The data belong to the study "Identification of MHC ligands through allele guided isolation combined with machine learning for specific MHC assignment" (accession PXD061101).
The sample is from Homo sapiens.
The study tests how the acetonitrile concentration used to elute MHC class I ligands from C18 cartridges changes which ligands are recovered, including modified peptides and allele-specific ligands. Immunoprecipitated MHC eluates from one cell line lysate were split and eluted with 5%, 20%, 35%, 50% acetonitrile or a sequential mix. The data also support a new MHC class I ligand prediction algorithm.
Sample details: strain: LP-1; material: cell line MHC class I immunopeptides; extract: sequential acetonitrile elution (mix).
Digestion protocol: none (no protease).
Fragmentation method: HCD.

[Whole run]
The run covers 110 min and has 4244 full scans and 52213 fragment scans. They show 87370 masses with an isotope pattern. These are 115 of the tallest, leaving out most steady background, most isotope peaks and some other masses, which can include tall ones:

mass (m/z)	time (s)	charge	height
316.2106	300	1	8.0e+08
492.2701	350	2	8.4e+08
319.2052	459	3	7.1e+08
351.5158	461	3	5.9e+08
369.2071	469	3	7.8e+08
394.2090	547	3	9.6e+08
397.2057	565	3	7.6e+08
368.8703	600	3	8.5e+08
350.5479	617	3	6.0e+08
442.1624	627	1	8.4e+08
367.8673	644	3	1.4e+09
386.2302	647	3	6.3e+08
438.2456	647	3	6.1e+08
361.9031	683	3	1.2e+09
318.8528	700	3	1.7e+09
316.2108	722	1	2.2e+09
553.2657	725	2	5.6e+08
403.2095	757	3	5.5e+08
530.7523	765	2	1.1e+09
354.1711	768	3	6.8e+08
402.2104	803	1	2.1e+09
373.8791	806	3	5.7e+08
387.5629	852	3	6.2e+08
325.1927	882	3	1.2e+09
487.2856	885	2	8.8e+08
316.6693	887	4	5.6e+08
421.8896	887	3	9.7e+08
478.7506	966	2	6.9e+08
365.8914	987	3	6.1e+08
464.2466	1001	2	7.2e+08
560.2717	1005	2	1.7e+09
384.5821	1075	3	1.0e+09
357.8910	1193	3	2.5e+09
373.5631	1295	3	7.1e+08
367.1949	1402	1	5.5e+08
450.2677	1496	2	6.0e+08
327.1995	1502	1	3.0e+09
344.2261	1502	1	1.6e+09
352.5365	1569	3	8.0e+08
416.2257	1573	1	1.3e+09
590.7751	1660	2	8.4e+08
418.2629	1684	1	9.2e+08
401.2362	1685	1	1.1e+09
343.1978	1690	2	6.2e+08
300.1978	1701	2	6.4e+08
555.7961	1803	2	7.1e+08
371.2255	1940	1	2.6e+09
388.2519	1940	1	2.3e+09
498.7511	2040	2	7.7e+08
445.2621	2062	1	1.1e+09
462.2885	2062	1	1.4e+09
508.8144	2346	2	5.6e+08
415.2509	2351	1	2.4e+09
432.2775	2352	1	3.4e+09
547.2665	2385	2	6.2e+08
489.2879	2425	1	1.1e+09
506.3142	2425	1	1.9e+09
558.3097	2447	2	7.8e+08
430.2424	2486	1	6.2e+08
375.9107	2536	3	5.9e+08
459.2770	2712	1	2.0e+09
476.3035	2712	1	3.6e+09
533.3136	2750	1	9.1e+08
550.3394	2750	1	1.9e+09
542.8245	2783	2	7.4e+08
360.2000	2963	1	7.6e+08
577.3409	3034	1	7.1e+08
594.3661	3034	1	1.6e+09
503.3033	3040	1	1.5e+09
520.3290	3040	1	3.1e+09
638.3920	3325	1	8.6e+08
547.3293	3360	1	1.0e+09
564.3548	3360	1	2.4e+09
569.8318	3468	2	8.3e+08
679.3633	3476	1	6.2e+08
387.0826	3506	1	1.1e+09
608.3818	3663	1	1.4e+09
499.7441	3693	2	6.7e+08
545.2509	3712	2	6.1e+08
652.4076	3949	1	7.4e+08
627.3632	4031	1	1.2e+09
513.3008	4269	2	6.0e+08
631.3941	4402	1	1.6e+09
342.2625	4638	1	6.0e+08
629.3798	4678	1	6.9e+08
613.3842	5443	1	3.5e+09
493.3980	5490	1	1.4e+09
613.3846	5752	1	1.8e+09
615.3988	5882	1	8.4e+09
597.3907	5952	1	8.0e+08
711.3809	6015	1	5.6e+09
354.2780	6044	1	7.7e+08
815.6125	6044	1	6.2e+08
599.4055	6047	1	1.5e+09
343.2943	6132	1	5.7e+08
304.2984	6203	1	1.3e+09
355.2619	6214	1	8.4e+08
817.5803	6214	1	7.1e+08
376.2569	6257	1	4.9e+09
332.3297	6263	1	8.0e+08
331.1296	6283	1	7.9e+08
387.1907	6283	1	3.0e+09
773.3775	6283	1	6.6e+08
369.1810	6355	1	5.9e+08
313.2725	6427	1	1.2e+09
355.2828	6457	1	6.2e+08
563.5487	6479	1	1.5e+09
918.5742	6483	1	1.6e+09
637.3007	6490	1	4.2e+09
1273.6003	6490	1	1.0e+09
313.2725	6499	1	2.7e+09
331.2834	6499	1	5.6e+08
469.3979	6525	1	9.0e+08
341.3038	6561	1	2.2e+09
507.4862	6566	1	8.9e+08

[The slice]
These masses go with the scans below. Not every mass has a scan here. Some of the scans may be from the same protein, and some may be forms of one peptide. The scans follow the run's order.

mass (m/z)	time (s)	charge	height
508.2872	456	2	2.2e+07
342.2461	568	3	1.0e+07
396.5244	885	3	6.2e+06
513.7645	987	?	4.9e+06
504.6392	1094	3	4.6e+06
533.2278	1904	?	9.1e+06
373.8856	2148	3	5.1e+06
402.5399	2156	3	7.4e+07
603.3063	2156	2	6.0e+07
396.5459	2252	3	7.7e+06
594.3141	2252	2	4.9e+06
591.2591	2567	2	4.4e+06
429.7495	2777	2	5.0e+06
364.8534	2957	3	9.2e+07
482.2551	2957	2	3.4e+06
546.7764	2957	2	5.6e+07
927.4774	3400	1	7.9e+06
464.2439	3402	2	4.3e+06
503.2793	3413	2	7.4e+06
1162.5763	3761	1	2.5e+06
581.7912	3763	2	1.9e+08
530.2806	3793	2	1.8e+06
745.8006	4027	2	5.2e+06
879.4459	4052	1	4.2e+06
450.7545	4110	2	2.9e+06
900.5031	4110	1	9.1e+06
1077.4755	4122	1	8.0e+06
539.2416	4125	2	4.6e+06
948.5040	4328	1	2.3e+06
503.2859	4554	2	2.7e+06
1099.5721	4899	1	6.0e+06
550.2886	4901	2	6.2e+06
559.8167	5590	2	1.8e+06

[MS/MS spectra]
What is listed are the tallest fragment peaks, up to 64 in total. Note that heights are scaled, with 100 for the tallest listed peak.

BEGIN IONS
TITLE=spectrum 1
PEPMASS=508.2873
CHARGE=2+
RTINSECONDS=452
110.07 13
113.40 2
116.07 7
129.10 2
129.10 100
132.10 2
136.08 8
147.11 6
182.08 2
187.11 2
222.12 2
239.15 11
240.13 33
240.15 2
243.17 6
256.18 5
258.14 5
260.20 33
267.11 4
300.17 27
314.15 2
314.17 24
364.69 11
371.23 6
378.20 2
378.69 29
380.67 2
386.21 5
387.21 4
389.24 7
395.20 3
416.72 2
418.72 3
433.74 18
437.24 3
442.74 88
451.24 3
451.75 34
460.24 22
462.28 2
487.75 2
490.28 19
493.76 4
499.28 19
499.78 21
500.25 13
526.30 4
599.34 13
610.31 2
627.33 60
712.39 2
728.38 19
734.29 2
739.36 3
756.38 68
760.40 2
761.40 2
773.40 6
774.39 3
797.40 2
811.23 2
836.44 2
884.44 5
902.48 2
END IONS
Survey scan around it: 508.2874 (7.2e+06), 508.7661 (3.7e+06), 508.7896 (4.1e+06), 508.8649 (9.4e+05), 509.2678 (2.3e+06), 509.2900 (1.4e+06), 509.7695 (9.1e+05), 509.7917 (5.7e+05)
Likeliest peptide: VRYAHEKL
Match confidence: 95%
From: Alanine--tRNA ligase, cytoplasmic (AARS1, P49588)
Marked peaks: 110.07 is Imm-H, 132.10 is y1, 136.08 is Imm-Y, 239.15 is b2-NH3, 240.13 is internal EK-H2O, 243.17 is y2-NH3, 256.18 is b2, 258.14 is internal EK, 260.20 is y2, 267.11 is internal HE, 314.17 is b5^2, 371.23 is y3-H2O, 378.69 is b6^2, 389.24 is y3, 395.20 is internal HEK, 433.74 is b7-H2O^2, 442.74 is b7^2, 462.28 is a4, 490.28 is b4, 499.28 is precursor-H2O^2, 499.78 is precursor-H2O^2+i, 526.30 is y4, 599.34 is a5, 610.31 is b5-NH3, 627.33 is b5, 728.38 is a6, 739.36 is b6-NH3, 756.38 is b6, 760.40 is y6

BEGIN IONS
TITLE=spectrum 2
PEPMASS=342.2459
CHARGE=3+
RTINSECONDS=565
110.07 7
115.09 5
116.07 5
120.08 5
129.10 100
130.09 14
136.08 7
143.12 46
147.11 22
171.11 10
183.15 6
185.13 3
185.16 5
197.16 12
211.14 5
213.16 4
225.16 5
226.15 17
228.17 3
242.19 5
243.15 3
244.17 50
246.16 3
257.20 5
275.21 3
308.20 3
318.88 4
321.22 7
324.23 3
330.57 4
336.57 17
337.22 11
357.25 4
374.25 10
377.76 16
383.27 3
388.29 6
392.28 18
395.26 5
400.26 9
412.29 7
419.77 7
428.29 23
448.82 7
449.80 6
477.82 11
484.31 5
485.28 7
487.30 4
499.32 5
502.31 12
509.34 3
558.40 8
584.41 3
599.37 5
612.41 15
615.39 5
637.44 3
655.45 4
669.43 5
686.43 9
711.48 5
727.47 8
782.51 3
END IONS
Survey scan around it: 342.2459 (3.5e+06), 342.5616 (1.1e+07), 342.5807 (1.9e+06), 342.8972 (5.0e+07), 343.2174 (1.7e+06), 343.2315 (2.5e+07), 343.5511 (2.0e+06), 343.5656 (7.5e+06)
Likeliest peptide: KLPKGILKK
Match confidence: 85%
Other candidates: KIVAPKKIK (10%)
The evidence is split between these peptides.
From: NUAK family SNF1-like kinase 2 (NUAK2, Q9H093)
Marked peaks, taking the likeliest candidate: 129.10 is y1-H2O, 130.09 is y1-NH3, 147.11 is y1, 225.16 is b2-NH3, 242.19 is b2, 257.20 is y2-H2O, 275.21 is y2, 336.57 is precursor-NH3^3, 388.29 is y3, 392.28 is y7^2, 448.82 is y8^2, 558.40 is y5, 637.44 is b6
Probable co-eluting peptide: KVLALQARK (3+), giving 228.17 is b2, 374.25 is y3, 412.29 is b4, 502.31 is y4, 615.39 is y5, 686.43 is y6

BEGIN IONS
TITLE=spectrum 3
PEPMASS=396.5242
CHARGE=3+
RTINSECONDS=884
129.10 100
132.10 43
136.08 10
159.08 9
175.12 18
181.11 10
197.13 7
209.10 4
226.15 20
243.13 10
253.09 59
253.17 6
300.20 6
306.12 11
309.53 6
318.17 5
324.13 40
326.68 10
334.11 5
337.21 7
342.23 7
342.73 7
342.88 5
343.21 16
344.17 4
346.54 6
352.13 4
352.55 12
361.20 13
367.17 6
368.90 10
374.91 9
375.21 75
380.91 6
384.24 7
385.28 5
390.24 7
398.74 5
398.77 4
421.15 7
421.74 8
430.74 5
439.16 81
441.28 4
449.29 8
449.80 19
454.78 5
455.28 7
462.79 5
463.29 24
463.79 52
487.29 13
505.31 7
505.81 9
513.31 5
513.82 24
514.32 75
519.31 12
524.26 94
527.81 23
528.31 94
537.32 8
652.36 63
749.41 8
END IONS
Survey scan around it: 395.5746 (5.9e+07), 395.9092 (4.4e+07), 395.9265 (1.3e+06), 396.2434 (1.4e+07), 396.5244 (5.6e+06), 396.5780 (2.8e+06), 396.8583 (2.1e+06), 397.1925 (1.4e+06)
Likeliest peptide: DAHDPKYWR
Match confidence: 98%
From: Histone-lysine N-methyltransferase 2B (KMT2B, Q9UMN6)
Marked peaks: 136.08 is Imm-Y, 159.08 is a2, 175.12 is y1, 306.12 is b3-H2O, 318.17 is y4-NH3^2, 324.13 is b3, 326.68 is y4^2, 344.17 is y2-NH3, 361.20 is y2, 375.21 is y5^2, 421.15 is b4-H2O, 439.16 is b4, 524.26 is y3, 652.36 is y4, 749.41 is y5

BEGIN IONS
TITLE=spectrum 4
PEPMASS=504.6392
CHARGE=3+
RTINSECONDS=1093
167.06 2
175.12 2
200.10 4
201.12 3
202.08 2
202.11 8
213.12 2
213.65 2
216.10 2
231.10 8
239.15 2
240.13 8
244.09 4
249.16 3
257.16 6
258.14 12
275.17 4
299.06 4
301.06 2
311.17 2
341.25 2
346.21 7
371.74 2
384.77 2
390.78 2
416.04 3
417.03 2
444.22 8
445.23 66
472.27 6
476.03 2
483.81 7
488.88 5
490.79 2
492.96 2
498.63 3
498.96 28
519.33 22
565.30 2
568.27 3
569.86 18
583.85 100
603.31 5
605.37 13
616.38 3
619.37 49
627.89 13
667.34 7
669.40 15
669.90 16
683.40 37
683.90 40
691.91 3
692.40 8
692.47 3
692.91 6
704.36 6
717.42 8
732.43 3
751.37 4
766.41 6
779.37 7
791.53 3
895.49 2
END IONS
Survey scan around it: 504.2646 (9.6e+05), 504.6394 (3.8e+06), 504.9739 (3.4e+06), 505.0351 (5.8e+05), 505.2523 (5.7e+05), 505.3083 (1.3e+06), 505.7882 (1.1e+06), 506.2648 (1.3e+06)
Likeliest peptide: IRRIVAVTGAEAQK
Match confidence: 99%
From: Alanine--tRNA ligase, cytoplasmic (AARS1, P49588)
Marked peaks: 200.10 is internal AQ, 201.12 is internal VT, 213.65 is b3^2, 257.16 is y2-H2O, 258.14 is y2-NH3, 275.17 is y2, 346.21 is y3, 483.81 is b9^2, 498.63 is precursor-H2O^3, 498.96 is precursor-NH3^3, 519.33 is b10^2, 583.85 is b11^2, 603.31 is y6, 619.37 is b12^2, 683.40 is b13^2, 683.90 is b13^2+i, 704.36 is y7, 791.53 is b7-NH3

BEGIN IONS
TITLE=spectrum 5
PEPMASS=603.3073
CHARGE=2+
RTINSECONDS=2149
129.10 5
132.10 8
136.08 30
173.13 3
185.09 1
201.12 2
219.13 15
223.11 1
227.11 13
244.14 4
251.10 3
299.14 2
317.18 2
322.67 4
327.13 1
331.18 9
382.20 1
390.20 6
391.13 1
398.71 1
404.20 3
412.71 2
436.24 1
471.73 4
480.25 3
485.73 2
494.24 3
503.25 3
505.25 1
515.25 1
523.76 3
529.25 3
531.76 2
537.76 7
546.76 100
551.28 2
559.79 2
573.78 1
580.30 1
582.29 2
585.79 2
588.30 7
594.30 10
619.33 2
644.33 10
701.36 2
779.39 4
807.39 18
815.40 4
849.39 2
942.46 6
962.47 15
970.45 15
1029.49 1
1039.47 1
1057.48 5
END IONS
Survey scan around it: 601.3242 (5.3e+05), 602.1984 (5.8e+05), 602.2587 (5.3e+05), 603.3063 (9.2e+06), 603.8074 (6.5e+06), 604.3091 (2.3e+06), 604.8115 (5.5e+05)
Likeliest peptide: SRFNRYYSL
Match confidence: 99%
From: Nucleolar pre-ribosomal-associated protein 1 (URB1, O60287)
Marked peaks: 132.10 is y1, 136.08 is Imm-Y, 201.12 is y2-H2O, 219.13 is y2, 223.11 is internal YS-CO, 227.11 is b2-NH3, 244.14 is b2, 251.10 is internal YS, 299.14 is internal YY-CO, 322.67 is b5-NH3^2, 327.13 is internal YY, 331.18 is b5^2, 382.20 is y3, 404.20 is b6-NH3^2, 412.71 is b6^2, 485.73 is b7-NH3^2, 494.24 is b7^2, 505.25 is b4, 529.25 is b8-NH3^2, 537.76 is b8^2, 551.28 is y8-NH3^2, 559.79 is y8^2, 594.30 is precursor-H2O^2, 644.33 is b5-NH3, 701.36 is y5, 807.39 is b6-NH3, 815.40 is y6, 962.47 is y7, 970.45 is b7-NH3, 1057.48 is b8-NH3

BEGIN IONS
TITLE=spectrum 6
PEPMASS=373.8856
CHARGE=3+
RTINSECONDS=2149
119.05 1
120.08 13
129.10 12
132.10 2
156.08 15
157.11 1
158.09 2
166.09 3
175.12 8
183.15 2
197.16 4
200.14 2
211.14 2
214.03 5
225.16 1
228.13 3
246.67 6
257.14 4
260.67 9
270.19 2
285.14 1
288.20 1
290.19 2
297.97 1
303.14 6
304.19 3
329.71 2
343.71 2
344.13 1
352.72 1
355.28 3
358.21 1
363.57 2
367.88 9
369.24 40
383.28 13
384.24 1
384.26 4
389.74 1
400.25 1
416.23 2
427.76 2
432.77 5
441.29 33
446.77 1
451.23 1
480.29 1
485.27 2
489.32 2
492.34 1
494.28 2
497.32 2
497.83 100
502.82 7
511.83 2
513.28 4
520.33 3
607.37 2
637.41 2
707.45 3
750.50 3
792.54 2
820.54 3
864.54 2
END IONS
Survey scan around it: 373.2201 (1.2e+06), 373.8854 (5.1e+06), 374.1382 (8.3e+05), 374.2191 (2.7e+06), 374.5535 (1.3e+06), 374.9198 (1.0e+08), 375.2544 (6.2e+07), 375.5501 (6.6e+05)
Likeliest peptide: RLLHSPLFH
Match confidence: 99%
From: Beta-1,3-N-acetylglucosaminyltransferase radical fringe (RFNG, Q9Y644)
Marked peaks: 120.08 is Imm-F, 156.08 is y1, 257.14 is y4^2, 260.67 is b4^2, 270.19 is b2, 285.14 is y2-H2O, 303.14 is y2, 304.19 is b5^2, 343.71 is b6-H2O^2, 352.72 is b6^2, 355.28 is a3, 358.21 is internal PLF, 367.88 is precursor-H2O^3, 383.28 is b3, 400.25 is b7-H2O^2, 416.23 is y3, 492.34 is a4, 513.28 is y4, 520.33 is b4, 607.37 is b5

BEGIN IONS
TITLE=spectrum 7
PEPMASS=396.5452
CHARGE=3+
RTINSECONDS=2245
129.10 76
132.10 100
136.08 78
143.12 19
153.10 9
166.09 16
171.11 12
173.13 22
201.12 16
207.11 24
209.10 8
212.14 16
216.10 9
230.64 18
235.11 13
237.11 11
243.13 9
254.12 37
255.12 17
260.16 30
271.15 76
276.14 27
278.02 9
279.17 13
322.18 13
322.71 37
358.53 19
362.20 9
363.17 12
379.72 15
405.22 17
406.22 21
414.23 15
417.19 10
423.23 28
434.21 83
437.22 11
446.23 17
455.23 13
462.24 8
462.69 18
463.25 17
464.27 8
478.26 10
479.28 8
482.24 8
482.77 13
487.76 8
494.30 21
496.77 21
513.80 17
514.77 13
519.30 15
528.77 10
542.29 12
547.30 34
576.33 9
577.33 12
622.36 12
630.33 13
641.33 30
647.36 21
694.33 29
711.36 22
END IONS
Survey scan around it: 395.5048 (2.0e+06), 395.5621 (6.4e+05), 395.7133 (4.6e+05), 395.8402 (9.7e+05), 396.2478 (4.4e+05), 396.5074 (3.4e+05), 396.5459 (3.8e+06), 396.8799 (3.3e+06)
Likeliest peptide: NRYIM[+15.9949]KSFL
Match confidence: 99%
From: Serine/threonine-protein phosphatase 4 regulatory subunit 3A (PPP4R3A, Q6IN85)
Marked peaks: 132.10 is y1, 136.08 is Imm-Y, 207.11 is internal SF-CO, 235.11 is internal SF, 254.12 is b2-NH3, 271.15 is b2, 276.14 is internal M[+15.9949]K, 279.17 is y2, 358.53 is y8^3, 363.17 is internal M[+15.9949]KS, 406.22 is a3, 417.19 is b3-NH3, 434.21 is b3, 446.23 is b7-H2O^2, 455.23 is b7^2, 494.30 is y4, 519.30 is a4, 528.77 is b8^2, 547.30 is b4, 577.33 is y5-CH4SO, 630.33 is b5-CH4SO, 641.33 is y5, 694.33 is b5

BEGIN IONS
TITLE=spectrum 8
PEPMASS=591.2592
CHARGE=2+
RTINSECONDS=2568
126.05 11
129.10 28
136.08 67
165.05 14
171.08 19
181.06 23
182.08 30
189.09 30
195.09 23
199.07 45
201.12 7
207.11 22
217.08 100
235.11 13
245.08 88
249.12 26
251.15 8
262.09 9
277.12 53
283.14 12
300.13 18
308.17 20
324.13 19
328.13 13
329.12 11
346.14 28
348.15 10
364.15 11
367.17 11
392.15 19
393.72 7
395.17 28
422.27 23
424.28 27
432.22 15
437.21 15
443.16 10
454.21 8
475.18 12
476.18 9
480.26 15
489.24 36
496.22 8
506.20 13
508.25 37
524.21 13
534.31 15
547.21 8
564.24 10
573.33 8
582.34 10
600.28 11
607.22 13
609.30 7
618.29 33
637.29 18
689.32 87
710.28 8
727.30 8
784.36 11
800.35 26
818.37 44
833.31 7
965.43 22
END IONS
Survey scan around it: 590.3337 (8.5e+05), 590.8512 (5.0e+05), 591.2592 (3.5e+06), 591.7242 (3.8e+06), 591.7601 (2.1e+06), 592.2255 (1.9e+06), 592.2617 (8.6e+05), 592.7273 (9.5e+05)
Likeliest peptide: ESFEAEGHLY
Match confidence: 99%
From: Serine/threonine-protein kinase Nek3 (NEK3, P51956)
Marked peaks: 136.08 is Imm-Y, 182.08 is y1, 189.09 is a2, 195.09 is internal GH, 199.07 is b2-H2O, 207.11 is internal SF-CO, 217.08 is b2, 235.11 is internal SF, 249.12 is internal FE-CO, 251.15 is internal HL, 277.12 is internal FE, 308.17 is internal GHL, 324.13 is internal EGH, 346.14 is b3-H2O, 348.15 is internal FEA, 364.15 is b3, 395.17 is internal AEGH, 432.22 is y3, 437.21 is internal EGHL, 475.18 is b4-H2O, 489.24 is y4, 600.28 is y5-H2O, 618.29 is y5, 689.32 is y6, 800.35 is y7-H2O, 818.37 is y7, 965.43 is y8

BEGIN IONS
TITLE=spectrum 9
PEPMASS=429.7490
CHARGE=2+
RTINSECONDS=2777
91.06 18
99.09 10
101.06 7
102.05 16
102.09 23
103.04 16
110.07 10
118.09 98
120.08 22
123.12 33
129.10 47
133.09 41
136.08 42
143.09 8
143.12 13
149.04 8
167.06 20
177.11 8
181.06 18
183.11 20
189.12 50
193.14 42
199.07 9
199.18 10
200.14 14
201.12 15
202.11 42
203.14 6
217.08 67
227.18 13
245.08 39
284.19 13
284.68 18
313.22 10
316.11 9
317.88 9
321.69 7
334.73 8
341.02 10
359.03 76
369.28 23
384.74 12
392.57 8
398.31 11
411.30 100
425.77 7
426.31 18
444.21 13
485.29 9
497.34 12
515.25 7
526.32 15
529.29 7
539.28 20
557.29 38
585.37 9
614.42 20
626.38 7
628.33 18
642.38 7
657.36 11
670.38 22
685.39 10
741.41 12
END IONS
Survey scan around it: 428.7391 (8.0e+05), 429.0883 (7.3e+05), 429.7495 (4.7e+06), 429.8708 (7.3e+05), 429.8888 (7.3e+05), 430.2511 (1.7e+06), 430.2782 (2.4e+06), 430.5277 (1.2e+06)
Likeliest peptide: DEAKLIAV
Match confidence: 95%
From: Cytoskeleton-associated protein 5 (CKAP5, Q14008)
Marked peaks: 102.05 is Imm-E, 118.09 is y1, 189.12 is y2, 217.08 is a2, 245.08 is b2, 313.22 is internal AKL, 316.11 is b3, 426.31 is internal AKLI, 444.21 is b4, 539.28 is b5-H2O, 557.29 is b5, 614.42 is y6, 642.38 is a6, 670.38 is b6, 741.41 is b7

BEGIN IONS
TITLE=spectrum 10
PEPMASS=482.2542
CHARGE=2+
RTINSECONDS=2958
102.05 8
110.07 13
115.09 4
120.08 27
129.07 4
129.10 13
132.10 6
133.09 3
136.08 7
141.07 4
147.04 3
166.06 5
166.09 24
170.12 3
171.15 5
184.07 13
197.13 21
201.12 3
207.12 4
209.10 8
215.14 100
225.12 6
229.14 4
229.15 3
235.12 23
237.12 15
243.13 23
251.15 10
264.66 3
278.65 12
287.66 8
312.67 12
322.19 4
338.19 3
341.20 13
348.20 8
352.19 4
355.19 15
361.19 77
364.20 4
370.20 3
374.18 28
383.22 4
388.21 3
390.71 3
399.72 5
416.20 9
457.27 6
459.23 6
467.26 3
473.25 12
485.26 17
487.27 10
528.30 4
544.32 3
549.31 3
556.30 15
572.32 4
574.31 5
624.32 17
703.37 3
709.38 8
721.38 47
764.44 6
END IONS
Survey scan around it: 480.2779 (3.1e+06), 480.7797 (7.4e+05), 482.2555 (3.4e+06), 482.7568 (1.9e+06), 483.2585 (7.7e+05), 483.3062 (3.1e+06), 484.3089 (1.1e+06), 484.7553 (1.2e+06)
Likeliest peptide: ELPHIHAF
Match confidence: 99%
From: BolA-like protein 2 (BOLA2, Q9H3K6)
Marked peaks: 102.05 is a1, 110.07 is Imm-H, 120.08 is Imm-F, 166.09 is y1, 207.12 is internal PH-CO, 209.10 is internal HA, 215.14 is a2, 225.12 is b2-H2O, 235.12 is internal PH, 237.12 is y2, 243.13 is b2, 251.15 is internal HI, 312.67 is y5^2, 322.19 is internal IHA, 348.20 is internal LPH, 355.19 is b6-H2O^2, 361.19 is y6^2, 364.20 is b6^2, 374.18 is y3, 388.21 is internal HIH, 390.71 is b7-H2O^2, 399.72 is b7^2, 459.23 is b4-H2O, 473.25 is precursor-H2O^2, 485.26 is internal PHIH, 556.30 is internal PHIHA, 572.32 is b5-H2O, 624.32 is y5, 709.38 is b6-H2O, 721.38 is y6

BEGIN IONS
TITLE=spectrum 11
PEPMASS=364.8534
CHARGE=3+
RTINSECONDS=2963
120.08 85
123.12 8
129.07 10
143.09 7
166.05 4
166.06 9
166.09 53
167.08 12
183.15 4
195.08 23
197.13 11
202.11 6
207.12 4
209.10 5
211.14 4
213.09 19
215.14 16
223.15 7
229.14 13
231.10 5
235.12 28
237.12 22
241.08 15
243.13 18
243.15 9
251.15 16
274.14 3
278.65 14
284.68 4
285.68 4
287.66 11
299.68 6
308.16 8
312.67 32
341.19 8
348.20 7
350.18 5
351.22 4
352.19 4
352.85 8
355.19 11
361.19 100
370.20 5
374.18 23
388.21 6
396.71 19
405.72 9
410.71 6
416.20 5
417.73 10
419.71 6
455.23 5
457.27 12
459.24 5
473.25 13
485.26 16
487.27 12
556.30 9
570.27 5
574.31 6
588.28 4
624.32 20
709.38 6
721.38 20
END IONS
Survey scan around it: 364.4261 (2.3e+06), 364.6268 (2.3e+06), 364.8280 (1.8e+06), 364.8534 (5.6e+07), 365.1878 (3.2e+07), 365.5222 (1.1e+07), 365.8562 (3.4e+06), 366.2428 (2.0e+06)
Against scan 10, the neutral mass is about 129.04 Da heavier. The peaks in common include scan 10's y1, y2, y3, y5, y5^2, y6 and y6^2.
Likeliest peptide: EELPHIHAF
Match confidence: 99%
From: BolA-like protein 2 (BOLA2, Q9H3K6)
Marked peaks: 120.08 is Imm-F, 166.09 is y1, 183.15 is internal LP-CO, 207.12 is internal PH-CO, 209.10 is internal HA, 211.14 is internal LP, 215.14 is internal EL-CO, 223.15 is internal HI-CO, 231.10 is a2, 235.12 is internal PH, 237.12 is y2, 241.08 is b2-H2O, 243.13 is internal EL, 251.15 is internal HI, 312.67 is y5^2, 348.20 is internal LPH, 361.19 is y6^2, 374.18 is y3, 388.21 is internal HIH, 417.73 is y7^2, 419.71 is b7-H2O^2, 455.23 is b8-H2O^2, 473.25 is y8-H2O^2, 485.26 is internal PHIH, 487.27 is y4, 556.30 is internal PHIHA, 588.28 is b5-H2O, 624.32 is y5, 721.38 is y6

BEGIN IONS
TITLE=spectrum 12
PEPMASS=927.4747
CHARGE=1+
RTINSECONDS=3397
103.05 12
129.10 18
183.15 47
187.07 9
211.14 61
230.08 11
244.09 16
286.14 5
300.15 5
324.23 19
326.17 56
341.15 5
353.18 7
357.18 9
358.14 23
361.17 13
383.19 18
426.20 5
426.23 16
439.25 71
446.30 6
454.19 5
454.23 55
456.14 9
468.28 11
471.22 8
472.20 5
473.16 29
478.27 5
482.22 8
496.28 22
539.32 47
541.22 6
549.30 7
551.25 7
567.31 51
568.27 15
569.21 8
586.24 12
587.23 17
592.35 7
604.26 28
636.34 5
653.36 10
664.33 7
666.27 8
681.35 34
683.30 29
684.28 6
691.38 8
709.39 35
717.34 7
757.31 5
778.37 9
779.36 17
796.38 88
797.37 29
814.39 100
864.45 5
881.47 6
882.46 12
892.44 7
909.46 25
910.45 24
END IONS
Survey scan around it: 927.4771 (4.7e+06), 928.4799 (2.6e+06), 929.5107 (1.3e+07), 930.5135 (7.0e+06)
Likeliest peptide: LPIDGANDL
Match confidence: 99%
From: Protein O-GlcNAcase (OGA, O60502)
Marked peaks: 183.15 is a2, 211.14 is b2, 230.08 is internal ND, 244.09 is internal DGA, 286.14 is internal IDG, 324.23 is b3, 326.17 is internal PID, 357.18 is internal IDGA, 358.14 is internal DGAN, 361.17 is y3, 383.19 is internal PIDG, 439.25 is b4, 454.23 is internal PIDGA, 468.28 is a5, 471.22 is y5-H2O, 472.20 is y5-NH3, 478.27 is b5-H2O, 496.28 is b5, 539.32 is a6, 549.30 is b6-H2O, 567.31 is b6, 568.27 is internal PIDGAN, 586.24 is y6-H2O, 587.23 is y6-NH3, 604.26 is y6, 653.36 is a7, 664.33 is b7-NH3, 681.35 is b7, 717.34 is y7, 778.37 is b8-H2O, 779.36 is b8-NH3, 796.38 is b8, 797.37 is y8-NH3, 814.39 is y8, 909.46 is precursor-H2O, 910.45 is precursor-NH3

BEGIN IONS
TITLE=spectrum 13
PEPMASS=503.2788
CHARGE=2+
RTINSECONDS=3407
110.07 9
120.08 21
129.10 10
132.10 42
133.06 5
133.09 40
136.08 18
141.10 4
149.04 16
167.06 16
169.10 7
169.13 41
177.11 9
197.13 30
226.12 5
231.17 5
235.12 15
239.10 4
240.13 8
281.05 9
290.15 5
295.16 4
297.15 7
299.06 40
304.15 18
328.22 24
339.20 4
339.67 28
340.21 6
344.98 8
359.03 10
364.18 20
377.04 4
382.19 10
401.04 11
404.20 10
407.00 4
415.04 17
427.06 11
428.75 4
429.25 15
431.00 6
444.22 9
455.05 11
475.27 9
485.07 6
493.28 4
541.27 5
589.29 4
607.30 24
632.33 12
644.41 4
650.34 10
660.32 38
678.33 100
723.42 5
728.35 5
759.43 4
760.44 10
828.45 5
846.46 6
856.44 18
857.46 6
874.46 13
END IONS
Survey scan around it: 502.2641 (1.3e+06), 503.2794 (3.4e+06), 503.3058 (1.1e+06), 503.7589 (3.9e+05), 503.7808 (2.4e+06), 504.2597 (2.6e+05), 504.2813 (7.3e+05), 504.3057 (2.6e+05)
Likeliest peptide: unidentified

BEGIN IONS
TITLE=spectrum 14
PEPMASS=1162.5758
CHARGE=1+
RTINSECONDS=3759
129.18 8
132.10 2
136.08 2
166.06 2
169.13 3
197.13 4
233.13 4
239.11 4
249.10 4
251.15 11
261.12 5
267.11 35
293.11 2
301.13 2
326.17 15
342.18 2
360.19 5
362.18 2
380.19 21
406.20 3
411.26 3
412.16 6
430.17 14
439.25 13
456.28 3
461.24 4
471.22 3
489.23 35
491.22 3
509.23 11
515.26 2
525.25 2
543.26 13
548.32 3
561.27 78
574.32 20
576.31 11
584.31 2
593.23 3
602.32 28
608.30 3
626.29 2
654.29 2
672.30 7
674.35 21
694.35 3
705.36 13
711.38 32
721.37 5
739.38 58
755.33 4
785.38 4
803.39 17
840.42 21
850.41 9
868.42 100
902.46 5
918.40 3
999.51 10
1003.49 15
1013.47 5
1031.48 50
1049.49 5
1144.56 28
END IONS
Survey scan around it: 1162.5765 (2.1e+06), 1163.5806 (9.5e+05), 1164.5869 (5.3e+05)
Likeliest peptide: YPVEIHEYL
Match confidence: 99%
From: Nuclear nucleic acid-binding protein C1D (C1D, Q13901)
Marked peaks: 132.10 is y1, 136.08 is Imm-Y, 169.13 is internal PV-CO, 197.13 is internal PV, 233.13 is a2, 239.11 is internal HE-CO, 249.10 is internal HE-H2O, 251.15 is internal IH, 261.12 is b2, 267.11 is internal HE, 293.11 is internal EY, 326.17 is internal PVE, 360.19 is b3, 362.18 is internal EIH-H2O, 380.19 is internal EIH, 406.20 is y3-H2O, 412.16 is internal HEY-H2O, 430.17 is internal HEY, 439.25 is internal PVEI, 461.24 is a4, 471.22 is b4-H2O, 489.23 is b4, 509.23 is internal EIHE, 543.26 is y4-H2O, 561.27 is y4, 574.32 is a5, 576.31 is internal PVEIH, 584.31 is b5-H2O, 602.32 is b5, 674.35 is y5, 705.36 is internal PVEIHE, 711.38 is a6, 721.37 is b6-H2O, 739.38 is b6, 785.38 is y6-H2O, 803.39 is y6, 840.42 is a7, 850.41 is b7-H2O, 868.42 is b7, 902.46 is y7, 999.51 is y8, 1003.49 is a8, 1013.47 is b8-H2O, 1031.48 is b8, 1144.56 is precursor-H2O

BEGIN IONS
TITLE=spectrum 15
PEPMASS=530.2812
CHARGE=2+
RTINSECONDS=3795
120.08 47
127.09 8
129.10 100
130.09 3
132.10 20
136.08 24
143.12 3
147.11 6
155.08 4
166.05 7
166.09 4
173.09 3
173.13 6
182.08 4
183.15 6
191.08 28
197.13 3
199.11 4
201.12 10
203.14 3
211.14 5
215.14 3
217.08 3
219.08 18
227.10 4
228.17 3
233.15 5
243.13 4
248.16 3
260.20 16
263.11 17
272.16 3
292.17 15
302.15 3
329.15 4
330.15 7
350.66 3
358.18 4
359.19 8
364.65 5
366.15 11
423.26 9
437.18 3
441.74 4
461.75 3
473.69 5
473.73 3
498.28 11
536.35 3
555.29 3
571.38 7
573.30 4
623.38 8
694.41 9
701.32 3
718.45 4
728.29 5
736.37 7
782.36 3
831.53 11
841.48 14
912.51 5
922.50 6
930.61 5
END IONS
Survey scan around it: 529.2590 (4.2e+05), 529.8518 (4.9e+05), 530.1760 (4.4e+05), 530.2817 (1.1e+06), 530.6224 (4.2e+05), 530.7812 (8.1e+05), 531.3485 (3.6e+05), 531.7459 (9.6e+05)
Likeliest peptide: M[+15.9949]AFASIYKL
Match confidence: 99%
From: Transketolase (TKT, P29401)
Marked peaks: 120.08 is Imm-F, 132.10 is y1, 136.08 is Imm-Y, 155.08 is b2-CH4SO, 191.08 is a2, 219.08 is b2, 260.20 is y2, 272.16 is internal ASI, 302.15 is b3-CH4SO, 366.15 is b3, 423.26 is y3, 437.18 is b4, 498.28 is precursor-CH4SO^2, 536.35 is y4, 573.30 is b6-CH4SO, 623.38 is y5, 694.41 is y6, 736.37 is b7-CH4SO, 782.36 is b7-H2O, 841.48 is y7, 912.51 is y8
Probable co-eluting peptide: KVLFPLLTK (2+), giving 147.11 is y1, 228.17 is b2, 248.16 is y2, 571.38 is y5, 718.45 is y6, 831.53 is y7, 930.61 is y8

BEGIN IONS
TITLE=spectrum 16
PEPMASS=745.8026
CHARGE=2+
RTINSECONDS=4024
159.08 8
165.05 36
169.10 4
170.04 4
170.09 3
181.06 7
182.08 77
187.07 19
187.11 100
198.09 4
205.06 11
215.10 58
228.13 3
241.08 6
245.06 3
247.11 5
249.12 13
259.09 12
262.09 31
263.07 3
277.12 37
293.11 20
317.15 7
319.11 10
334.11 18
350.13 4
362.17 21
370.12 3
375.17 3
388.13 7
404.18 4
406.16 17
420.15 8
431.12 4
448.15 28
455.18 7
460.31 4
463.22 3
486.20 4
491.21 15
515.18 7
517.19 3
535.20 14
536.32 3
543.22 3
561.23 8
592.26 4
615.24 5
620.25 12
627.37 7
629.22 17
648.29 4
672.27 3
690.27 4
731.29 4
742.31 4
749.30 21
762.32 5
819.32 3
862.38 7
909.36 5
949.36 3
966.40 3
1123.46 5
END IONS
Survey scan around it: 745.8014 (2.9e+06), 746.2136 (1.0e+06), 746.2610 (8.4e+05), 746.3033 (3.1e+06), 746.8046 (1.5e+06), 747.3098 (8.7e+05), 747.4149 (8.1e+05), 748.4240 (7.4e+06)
Likeliest peptide: DVFEEEINM[+15.9949]GEY
Match confidence: 99%
From: DENN domain-containing protein 1A (DENND1A, Q8TEH3)
Marked peaks: 159.08 is internal GE-CO, 182.08 is y1, 187.07 is internal GE, 187.11 is a2, 205.06 is internal M[+15.9949]G, 215.10 is b2, 228.13 is internal IN, 241.08 is internal EE-H2O, 249.12 is internal FE-CO, 259.09 is internal EE, 262.09 is internal NM[+15.9949], 277.12 is internal FE, 293.11 is y2-H2O, 319.11 is internal NM[+15.9949]G, 334.11 is internal M[+15.9949]GE, 350.13 is y3-H2O, 362.17 is b3, 370.12 is internal EEE-H2O, 375.17 is internal INM[+15.9949], 388.13 is internal EEE, 406.16 is internal FEE, 448.15 is internal NM[+15.9949]GE, 463.22 is a4, 491.21 is b4, 515.18 is y4, 535.20 is internal FEEE, 592.26 is a5, 620.25 is b5, 629.22 is y5, 731.29 is b6-H2O, 742.31 is y6, 749.30 is b6, 862.38 is b7, 1123.46 is b9

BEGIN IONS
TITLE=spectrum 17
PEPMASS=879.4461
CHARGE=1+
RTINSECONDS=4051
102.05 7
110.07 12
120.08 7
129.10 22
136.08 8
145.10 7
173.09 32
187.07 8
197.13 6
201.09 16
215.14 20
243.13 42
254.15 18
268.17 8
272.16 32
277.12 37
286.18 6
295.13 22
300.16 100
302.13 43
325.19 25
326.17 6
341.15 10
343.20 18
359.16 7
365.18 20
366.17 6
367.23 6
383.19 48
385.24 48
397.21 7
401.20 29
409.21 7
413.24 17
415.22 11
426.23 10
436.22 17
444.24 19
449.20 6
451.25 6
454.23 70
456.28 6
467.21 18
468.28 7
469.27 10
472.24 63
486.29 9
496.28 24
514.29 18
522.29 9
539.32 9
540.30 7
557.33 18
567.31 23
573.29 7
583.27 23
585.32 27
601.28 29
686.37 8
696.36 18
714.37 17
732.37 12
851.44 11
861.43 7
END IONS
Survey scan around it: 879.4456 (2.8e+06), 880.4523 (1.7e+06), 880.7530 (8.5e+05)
Likeliest peptide: IEGLTAEF
Match confidence: 99%
From: Acidic leucine-rich nuclear phosphoprotein 32 family member B (ANP32B, Q92688)
Marked peaks: 102.05 is Imm-E, 120.08 is Imm-F, 215.14 is a2, 243.13 is b2, 268.17 is internal LTA-H2O, 272.16 is a3, 277.12 is y2-H2O, 286.18 is internal LTA, 295.13 is y2, 300.16 is b3, 302.13 is internal TAE, 343.20 is internal GLTA, 366.17 is y3, 385.24 is a4, 401.20 is internal EGLT, 413.24 is b4, 415.22 is internal LTAE, 449.20 is y4-H2O, 467.21 is y4, 486.29 is a5, 496.28 is b5-H2O, 514.29 is b5, 557.33 is a6, 567.31 is b6-H2O, 585.32 is b6, 686.37 is a7, 696.36 is b7-H2O, 714.37 is b7, 861.43 is precursor-H2O

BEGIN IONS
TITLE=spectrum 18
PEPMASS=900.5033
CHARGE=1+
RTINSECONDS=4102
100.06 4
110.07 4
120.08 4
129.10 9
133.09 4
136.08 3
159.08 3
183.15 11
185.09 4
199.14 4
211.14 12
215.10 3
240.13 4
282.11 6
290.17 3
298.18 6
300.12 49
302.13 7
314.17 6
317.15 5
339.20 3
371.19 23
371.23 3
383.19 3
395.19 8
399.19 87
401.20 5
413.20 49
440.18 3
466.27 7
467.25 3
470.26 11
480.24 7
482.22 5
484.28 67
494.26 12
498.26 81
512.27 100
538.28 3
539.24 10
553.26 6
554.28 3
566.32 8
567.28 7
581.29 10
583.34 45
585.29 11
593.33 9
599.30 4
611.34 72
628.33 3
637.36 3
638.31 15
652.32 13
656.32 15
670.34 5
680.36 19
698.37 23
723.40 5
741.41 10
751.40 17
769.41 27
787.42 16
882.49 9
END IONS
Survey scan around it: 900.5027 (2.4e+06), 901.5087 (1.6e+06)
Likeliest peptide: LPSDVVSAL
Match confidence: 99%
From: DENN domain-containing protein 1B (DENND1B, Q6P3S1)
Marked peaks: 183.15 is a2, 211.14 is b2, 282.11 is internal PSD-H2O, 290.17 is y3, 298.18 is b3, 300.12 is internal PSD, 302.13 is internal SDV, 314.17 is internal DVV, 371.23 is y4-H2O, 395.19 is b4-H2O, 399.19 is internal PSDV, 401.20 is internal SDVV, 413.20 is b4, 484.28 is a5, 494.26 is b5-H2O, 498.26 is internal PSDVV, 512.27 is b5, 583.34 is a6, 585.29 is internal PSDVVS, 593.33 is b6-H2O, 611.34 is b6, 680.36 is b7-H2O, 698.37 is b7, 741.41 is a8, 751.40 is b8-H2O, 769.41 is b8, 787.42 is y8, 882.49 is precursor-H2O

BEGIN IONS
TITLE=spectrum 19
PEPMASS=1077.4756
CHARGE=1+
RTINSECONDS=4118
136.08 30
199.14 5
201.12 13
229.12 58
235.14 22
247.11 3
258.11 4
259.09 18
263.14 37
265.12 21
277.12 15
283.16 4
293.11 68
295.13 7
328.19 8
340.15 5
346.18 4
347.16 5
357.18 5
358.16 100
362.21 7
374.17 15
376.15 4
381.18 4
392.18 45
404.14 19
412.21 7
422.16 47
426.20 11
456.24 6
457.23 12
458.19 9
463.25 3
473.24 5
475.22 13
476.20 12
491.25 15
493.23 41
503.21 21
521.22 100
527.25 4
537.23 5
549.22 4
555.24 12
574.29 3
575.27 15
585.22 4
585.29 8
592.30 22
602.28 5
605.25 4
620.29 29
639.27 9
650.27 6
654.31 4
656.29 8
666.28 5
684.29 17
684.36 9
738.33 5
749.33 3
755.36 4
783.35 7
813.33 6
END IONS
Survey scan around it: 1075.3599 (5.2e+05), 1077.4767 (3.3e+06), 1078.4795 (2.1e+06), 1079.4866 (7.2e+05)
Likeliest peptide: VEEYVYEF
Match confidence: 98%
From: Heat shock protein 105 kDa (HSPH1, Q92598)
Marked peaks: 136.08 is Imm-Y, 201.12 is a2, 229.12 is b2, 277.12 is y2-H2O, 295.13 is y2, 358.16 is b3, 374.17 is internal EYV-H2O, 392.18 is internal EYV, 404.14 is internal EEY-H2O, 422.16 is internal EEY, 426.20 is internal YVY, 458.19 is y3, 493.23 is a4, 503.21 is b4-H2O, 521.22 is b4, 555.24 is internal EYVY, 592.30 is a5, 602.28 is b5-H2O, 620.29 is b5, 755.36 is a6, 783.35 is b6

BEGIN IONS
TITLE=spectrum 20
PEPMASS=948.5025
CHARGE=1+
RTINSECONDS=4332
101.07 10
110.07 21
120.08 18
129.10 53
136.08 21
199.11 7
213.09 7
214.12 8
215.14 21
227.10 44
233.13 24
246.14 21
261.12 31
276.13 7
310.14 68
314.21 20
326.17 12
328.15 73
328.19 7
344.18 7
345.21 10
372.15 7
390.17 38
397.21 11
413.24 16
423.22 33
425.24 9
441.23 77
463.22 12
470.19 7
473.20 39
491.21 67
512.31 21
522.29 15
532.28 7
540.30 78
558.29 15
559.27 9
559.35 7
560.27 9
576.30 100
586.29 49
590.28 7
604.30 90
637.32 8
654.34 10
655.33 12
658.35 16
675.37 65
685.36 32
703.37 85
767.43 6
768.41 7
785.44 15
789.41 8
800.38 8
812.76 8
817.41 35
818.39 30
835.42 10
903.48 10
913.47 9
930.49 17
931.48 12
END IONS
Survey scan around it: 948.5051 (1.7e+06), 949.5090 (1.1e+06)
Likeliest peptide: YPETLVNL
Match confidence: 99%
From: Coatomer subunit epsilon (COPE, O14579)
Marked peaks: 136.08 is Imm-Y, 233.13 is a2, 246.14 is y2, 261.12 is b2, 310.14 is internal PET-H2O, 314.21 is internal TLV, 326.17 is internal ETL-H2O, 328.15 is internal PET, 344.18 is internal ETL, 345.21 is y3, 390.17 is b3, 441.23 is internal PETL, 463.22 is a4, 473.20 is b4-H2O, 491.21 is b4, 540.30 is internal PETLV, 559.35 is y5, 576.30 is a5, 586.29 is b5-H2O, 604.30 is b5, 654.34 is internal PETLVN, 675.37 is a6, 685.36 is b6-H2O, 703.37 is b6, 767.43 is y7-H2O, 768.41 is y7-NH3, 785.44 is y7, 789.41 is a7, 800.38 is b7-NH3, 817.41 is b7, 930.49 is precursor-H2O, 931.48 is precursor-NH3

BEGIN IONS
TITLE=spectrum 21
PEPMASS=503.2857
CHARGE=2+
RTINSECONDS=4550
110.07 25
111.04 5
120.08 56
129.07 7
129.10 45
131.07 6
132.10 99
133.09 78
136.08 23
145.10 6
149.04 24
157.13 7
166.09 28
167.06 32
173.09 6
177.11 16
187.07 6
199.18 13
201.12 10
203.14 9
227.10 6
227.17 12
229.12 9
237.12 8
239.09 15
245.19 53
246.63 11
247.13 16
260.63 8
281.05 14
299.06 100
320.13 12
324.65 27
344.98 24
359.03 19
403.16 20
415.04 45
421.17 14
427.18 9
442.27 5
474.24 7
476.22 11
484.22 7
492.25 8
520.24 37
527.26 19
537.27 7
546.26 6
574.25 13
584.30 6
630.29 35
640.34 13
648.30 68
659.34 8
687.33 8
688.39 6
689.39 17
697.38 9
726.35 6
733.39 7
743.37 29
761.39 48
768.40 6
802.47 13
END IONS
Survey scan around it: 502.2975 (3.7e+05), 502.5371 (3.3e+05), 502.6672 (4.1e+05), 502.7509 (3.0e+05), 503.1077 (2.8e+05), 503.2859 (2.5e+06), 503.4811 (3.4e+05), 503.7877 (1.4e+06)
Likeliest peptide: TAM[+15.9949]TVQILL
Match confidence: 99%
From: Coatomer subunit epsilon (COPE, O14579)
Marked peaks: 132.10 is y1, 145.10 is a2, 173.09 is b2, 227.17 is y2-H2O, 245.19 is y2, 320.13 is b3, 403.16 is b4-H2O, 421.17 is b4, 442.27 is internal TVQI, 476.22 is internal M[+15.9949]TVQ, 492.25 is a5, 520.24 is b5, 584.30 is b6-CH4SO, 630.29 is b6-H2O, 648.30 is b6, 697.38 is b7-CH4SO, 733.39 is a7, 743.37 is b7-H2O, 761.39 is b7

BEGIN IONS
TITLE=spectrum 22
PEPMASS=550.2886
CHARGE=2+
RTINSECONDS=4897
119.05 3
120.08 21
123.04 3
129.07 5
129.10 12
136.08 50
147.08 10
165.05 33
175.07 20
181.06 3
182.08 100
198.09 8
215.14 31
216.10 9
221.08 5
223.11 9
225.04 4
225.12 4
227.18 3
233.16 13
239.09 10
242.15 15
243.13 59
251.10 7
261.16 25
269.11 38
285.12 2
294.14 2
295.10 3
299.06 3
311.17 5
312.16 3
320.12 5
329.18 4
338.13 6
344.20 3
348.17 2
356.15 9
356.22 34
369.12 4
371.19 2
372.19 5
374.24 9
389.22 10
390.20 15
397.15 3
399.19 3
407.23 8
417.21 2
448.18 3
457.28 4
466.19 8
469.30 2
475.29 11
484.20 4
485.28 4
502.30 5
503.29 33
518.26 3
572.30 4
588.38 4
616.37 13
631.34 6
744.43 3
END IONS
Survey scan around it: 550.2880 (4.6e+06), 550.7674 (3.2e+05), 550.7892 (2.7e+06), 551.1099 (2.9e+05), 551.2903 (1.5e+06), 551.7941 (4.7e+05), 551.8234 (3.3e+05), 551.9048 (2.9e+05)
Likeliest peptide: IELFLQSSY
Match confidence: 99%
From: Farnesyl pyrophosphate synthase (FDPS, P14324)
Marked peaks: 120.08 is Imm-F, 136.08 is Imm-Y, 147.08 is internal SS-CO, 175.07 is internal SS, 182.08 is y1, 198.09 is internal QS-H2O, 215.14 is a2, 216.10 is internal QS, 225.12 is b2-H2O, 233.16 is internal LF-CO, 242.15 is internal LQ, 243.13 is b2, 251.10 is y2-H2O, 261.16 is internal LF, 269.11 is y2, 311.17 is internal LQS-H2O, 329.18 is internal LQS, 338.13 is y3-H2O, 356.15 is y3, 356.22 is b3, 372.19 is internal ELF-H2O, 374.24 is internal LFL, 389.22 is internal FLQ, 390.20 is internal ELF, 466.19 is y4-H2O, 475.29 is a4, 484.20 is y4, 485.28 is b4-H2O, 502.30 is internal LFLQ, 503.29 is b4, 588.38 is a5, 616.37 is b5, 744.43 is b6

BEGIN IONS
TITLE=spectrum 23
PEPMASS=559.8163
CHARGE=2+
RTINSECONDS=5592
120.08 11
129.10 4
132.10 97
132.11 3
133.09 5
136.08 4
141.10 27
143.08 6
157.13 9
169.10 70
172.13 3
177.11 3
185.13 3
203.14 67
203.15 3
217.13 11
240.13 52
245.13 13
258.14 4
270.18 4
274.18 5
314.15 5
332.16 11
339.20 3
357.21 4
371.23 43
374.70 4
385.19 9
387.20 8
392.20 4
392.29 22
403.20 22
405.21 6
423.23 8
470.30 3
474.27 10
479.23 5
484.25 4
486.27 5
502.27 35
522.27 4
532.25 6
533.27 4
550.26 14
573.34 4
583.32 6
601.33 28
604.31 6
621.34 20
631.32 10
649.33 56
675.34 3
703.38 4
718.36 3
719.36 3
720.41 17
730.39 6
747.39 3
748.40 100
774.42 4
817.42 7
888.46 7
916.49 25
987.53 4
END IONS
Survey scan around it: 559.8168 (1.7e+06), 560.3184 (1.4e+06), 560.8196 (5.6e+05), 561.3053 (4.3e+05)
Likeliest peptide: FPFSAVVPAAL
Match confidence: 99%
From: Nucleolar pre-ribosomal-associated protein 1 (URB1, O60287)
Marked peaks: 120.08 is Imm-F, 132.10 is y1, 141.10 is internal PA-CO, 143.08 is internal AA, 169.10 is internal PA, 185.13 is y2-H2O, 203.14 is y2, 217.13 is a2, 240.13 is internal PAA, 245.13 is b2, 258.14 is internal SAV, 270.18 is internal AVV, 274.18 is y3, 314.15 is internal PFS-H2O, 332.16 is internal PFS, 339.20 is internal VPAA, 357.21 is internal SAVV, 371.23 is y4, 392.20 is b3, 403.20 is internal PFSA, 405.21 is internal FSAV, 470.30 is y5, 479.23 is b4, 502.27 is internal PFSAV, 522.27 is a5, 532.25 is b5-H2O, 550.26 is b5, 601.33 is internal PFSAVV, 621.34 is a6, 631.32 is b6-H2O, 649.33 is b6, 720.41 is a7, 730.39 is b7-H2O, 748.40 is b7, 916.49 is b9, 987.53 is b10

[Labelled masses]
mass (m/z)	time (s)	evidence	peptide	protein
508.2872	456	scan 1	VRYAHEKL	AARS1
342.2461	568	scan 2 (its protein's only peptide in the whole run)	KLPKGILKK	NUAK2 (rests on one peptide)
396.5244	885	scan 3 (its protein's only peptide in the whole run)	DAHDPKYWR	KMT2B (rests on one peptide)
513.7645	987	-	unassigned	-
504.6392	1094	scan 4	IRRIVAVTGAEAQK	AARS1
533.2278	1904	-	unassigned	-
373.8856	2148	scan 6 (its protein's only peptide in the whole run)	RLLHSPLFH	RFNG (rests on one peptide)
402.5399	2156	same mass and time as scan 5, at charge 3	SRFNRYYSL	URB1
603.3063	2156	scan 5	SRFNRYYSL	URB1
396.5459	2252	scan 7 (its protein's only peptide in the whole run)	NRYIM[+15.9949]KSFL	PPP4R3A (rests on one peptide)
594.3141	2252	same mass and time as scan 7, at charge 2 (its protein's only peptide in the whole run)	NRYIM[+15.9949]KSFL	PPP4R3A (rests on one peptide)
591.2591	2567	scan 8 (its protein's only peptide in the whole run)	ESFEAEGHLY	NEK3 (rests on one peptide)
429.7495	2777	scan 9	DEAKLIAV	CKAP5
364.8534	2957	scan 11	EELPHIHAF	BOLA2
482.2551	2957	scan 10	ELPHIHAF	BOLA2
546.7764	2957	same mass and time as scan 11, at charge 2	EELPHIHAF	BOLA2
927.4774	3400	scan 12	LPIDGANDL	OGA
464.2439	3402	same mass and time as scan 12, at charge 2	LPIDGANDL	OGA
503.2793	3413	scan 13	unassigned	-
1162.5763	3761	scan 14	YPVEIHEYL	C1D
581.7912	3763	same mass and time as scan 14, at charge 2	YPVEIHEYL	C1D
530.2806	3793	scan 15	M[+15.9949]AFASIYKL	TKT
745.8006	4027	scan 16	DVFEEEINM[+15.9949]GEY	DENND1A
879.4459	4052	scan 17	IEGLTAEF	ANP32B
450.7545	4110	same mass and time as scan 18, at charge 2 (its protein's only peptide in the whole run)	LPSDVVSAL	DENND1B (rests on one peptide)
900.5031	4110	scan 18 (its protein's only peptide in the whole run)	LPSDVVSAL	DENND1B (rests on one peptide)
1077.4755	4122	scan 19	VEEYVYEF	HSPH1
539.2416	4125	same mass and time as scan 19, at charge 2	VEEYVYEF	HSPH1
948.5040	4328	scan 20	YPETLVNL	COPE
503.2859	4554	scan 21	TAM[+15.9949]TVQILL	COPE
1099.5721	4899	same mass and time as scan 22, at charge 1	IELFLQSSY	FDPS
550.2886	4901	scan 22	IELFLQSSY	FDPS
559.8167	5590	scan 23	FPFSAVVPAAL	URB1

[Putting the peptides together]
- Scans 1 and 4: 2 peptides of Alanine--tRNA ligase, cytoplasmic (AARS1, P49588). These scans cover residues 332-339 and 749-762 of its 968 residues.
- Scans 5 and 23: 2 peptides of Nucleolar pre-ribosomal-associated protein 1 (URB1, O60287). These scans cover residues 781-791 and 853-861 of its 2271 residues.
- Scans 10 and 11: 2 peptides of BolA-like protein 2 (BOLA2, Q9H3K6). These scans cover residues 62-70 of its 86 residues.
- Scans 20 and 21: 2 peptides of Coatomer subunit epsilon (COPE, O14579). These scans cover residues 149-157 and 249-256 of its 308 residues.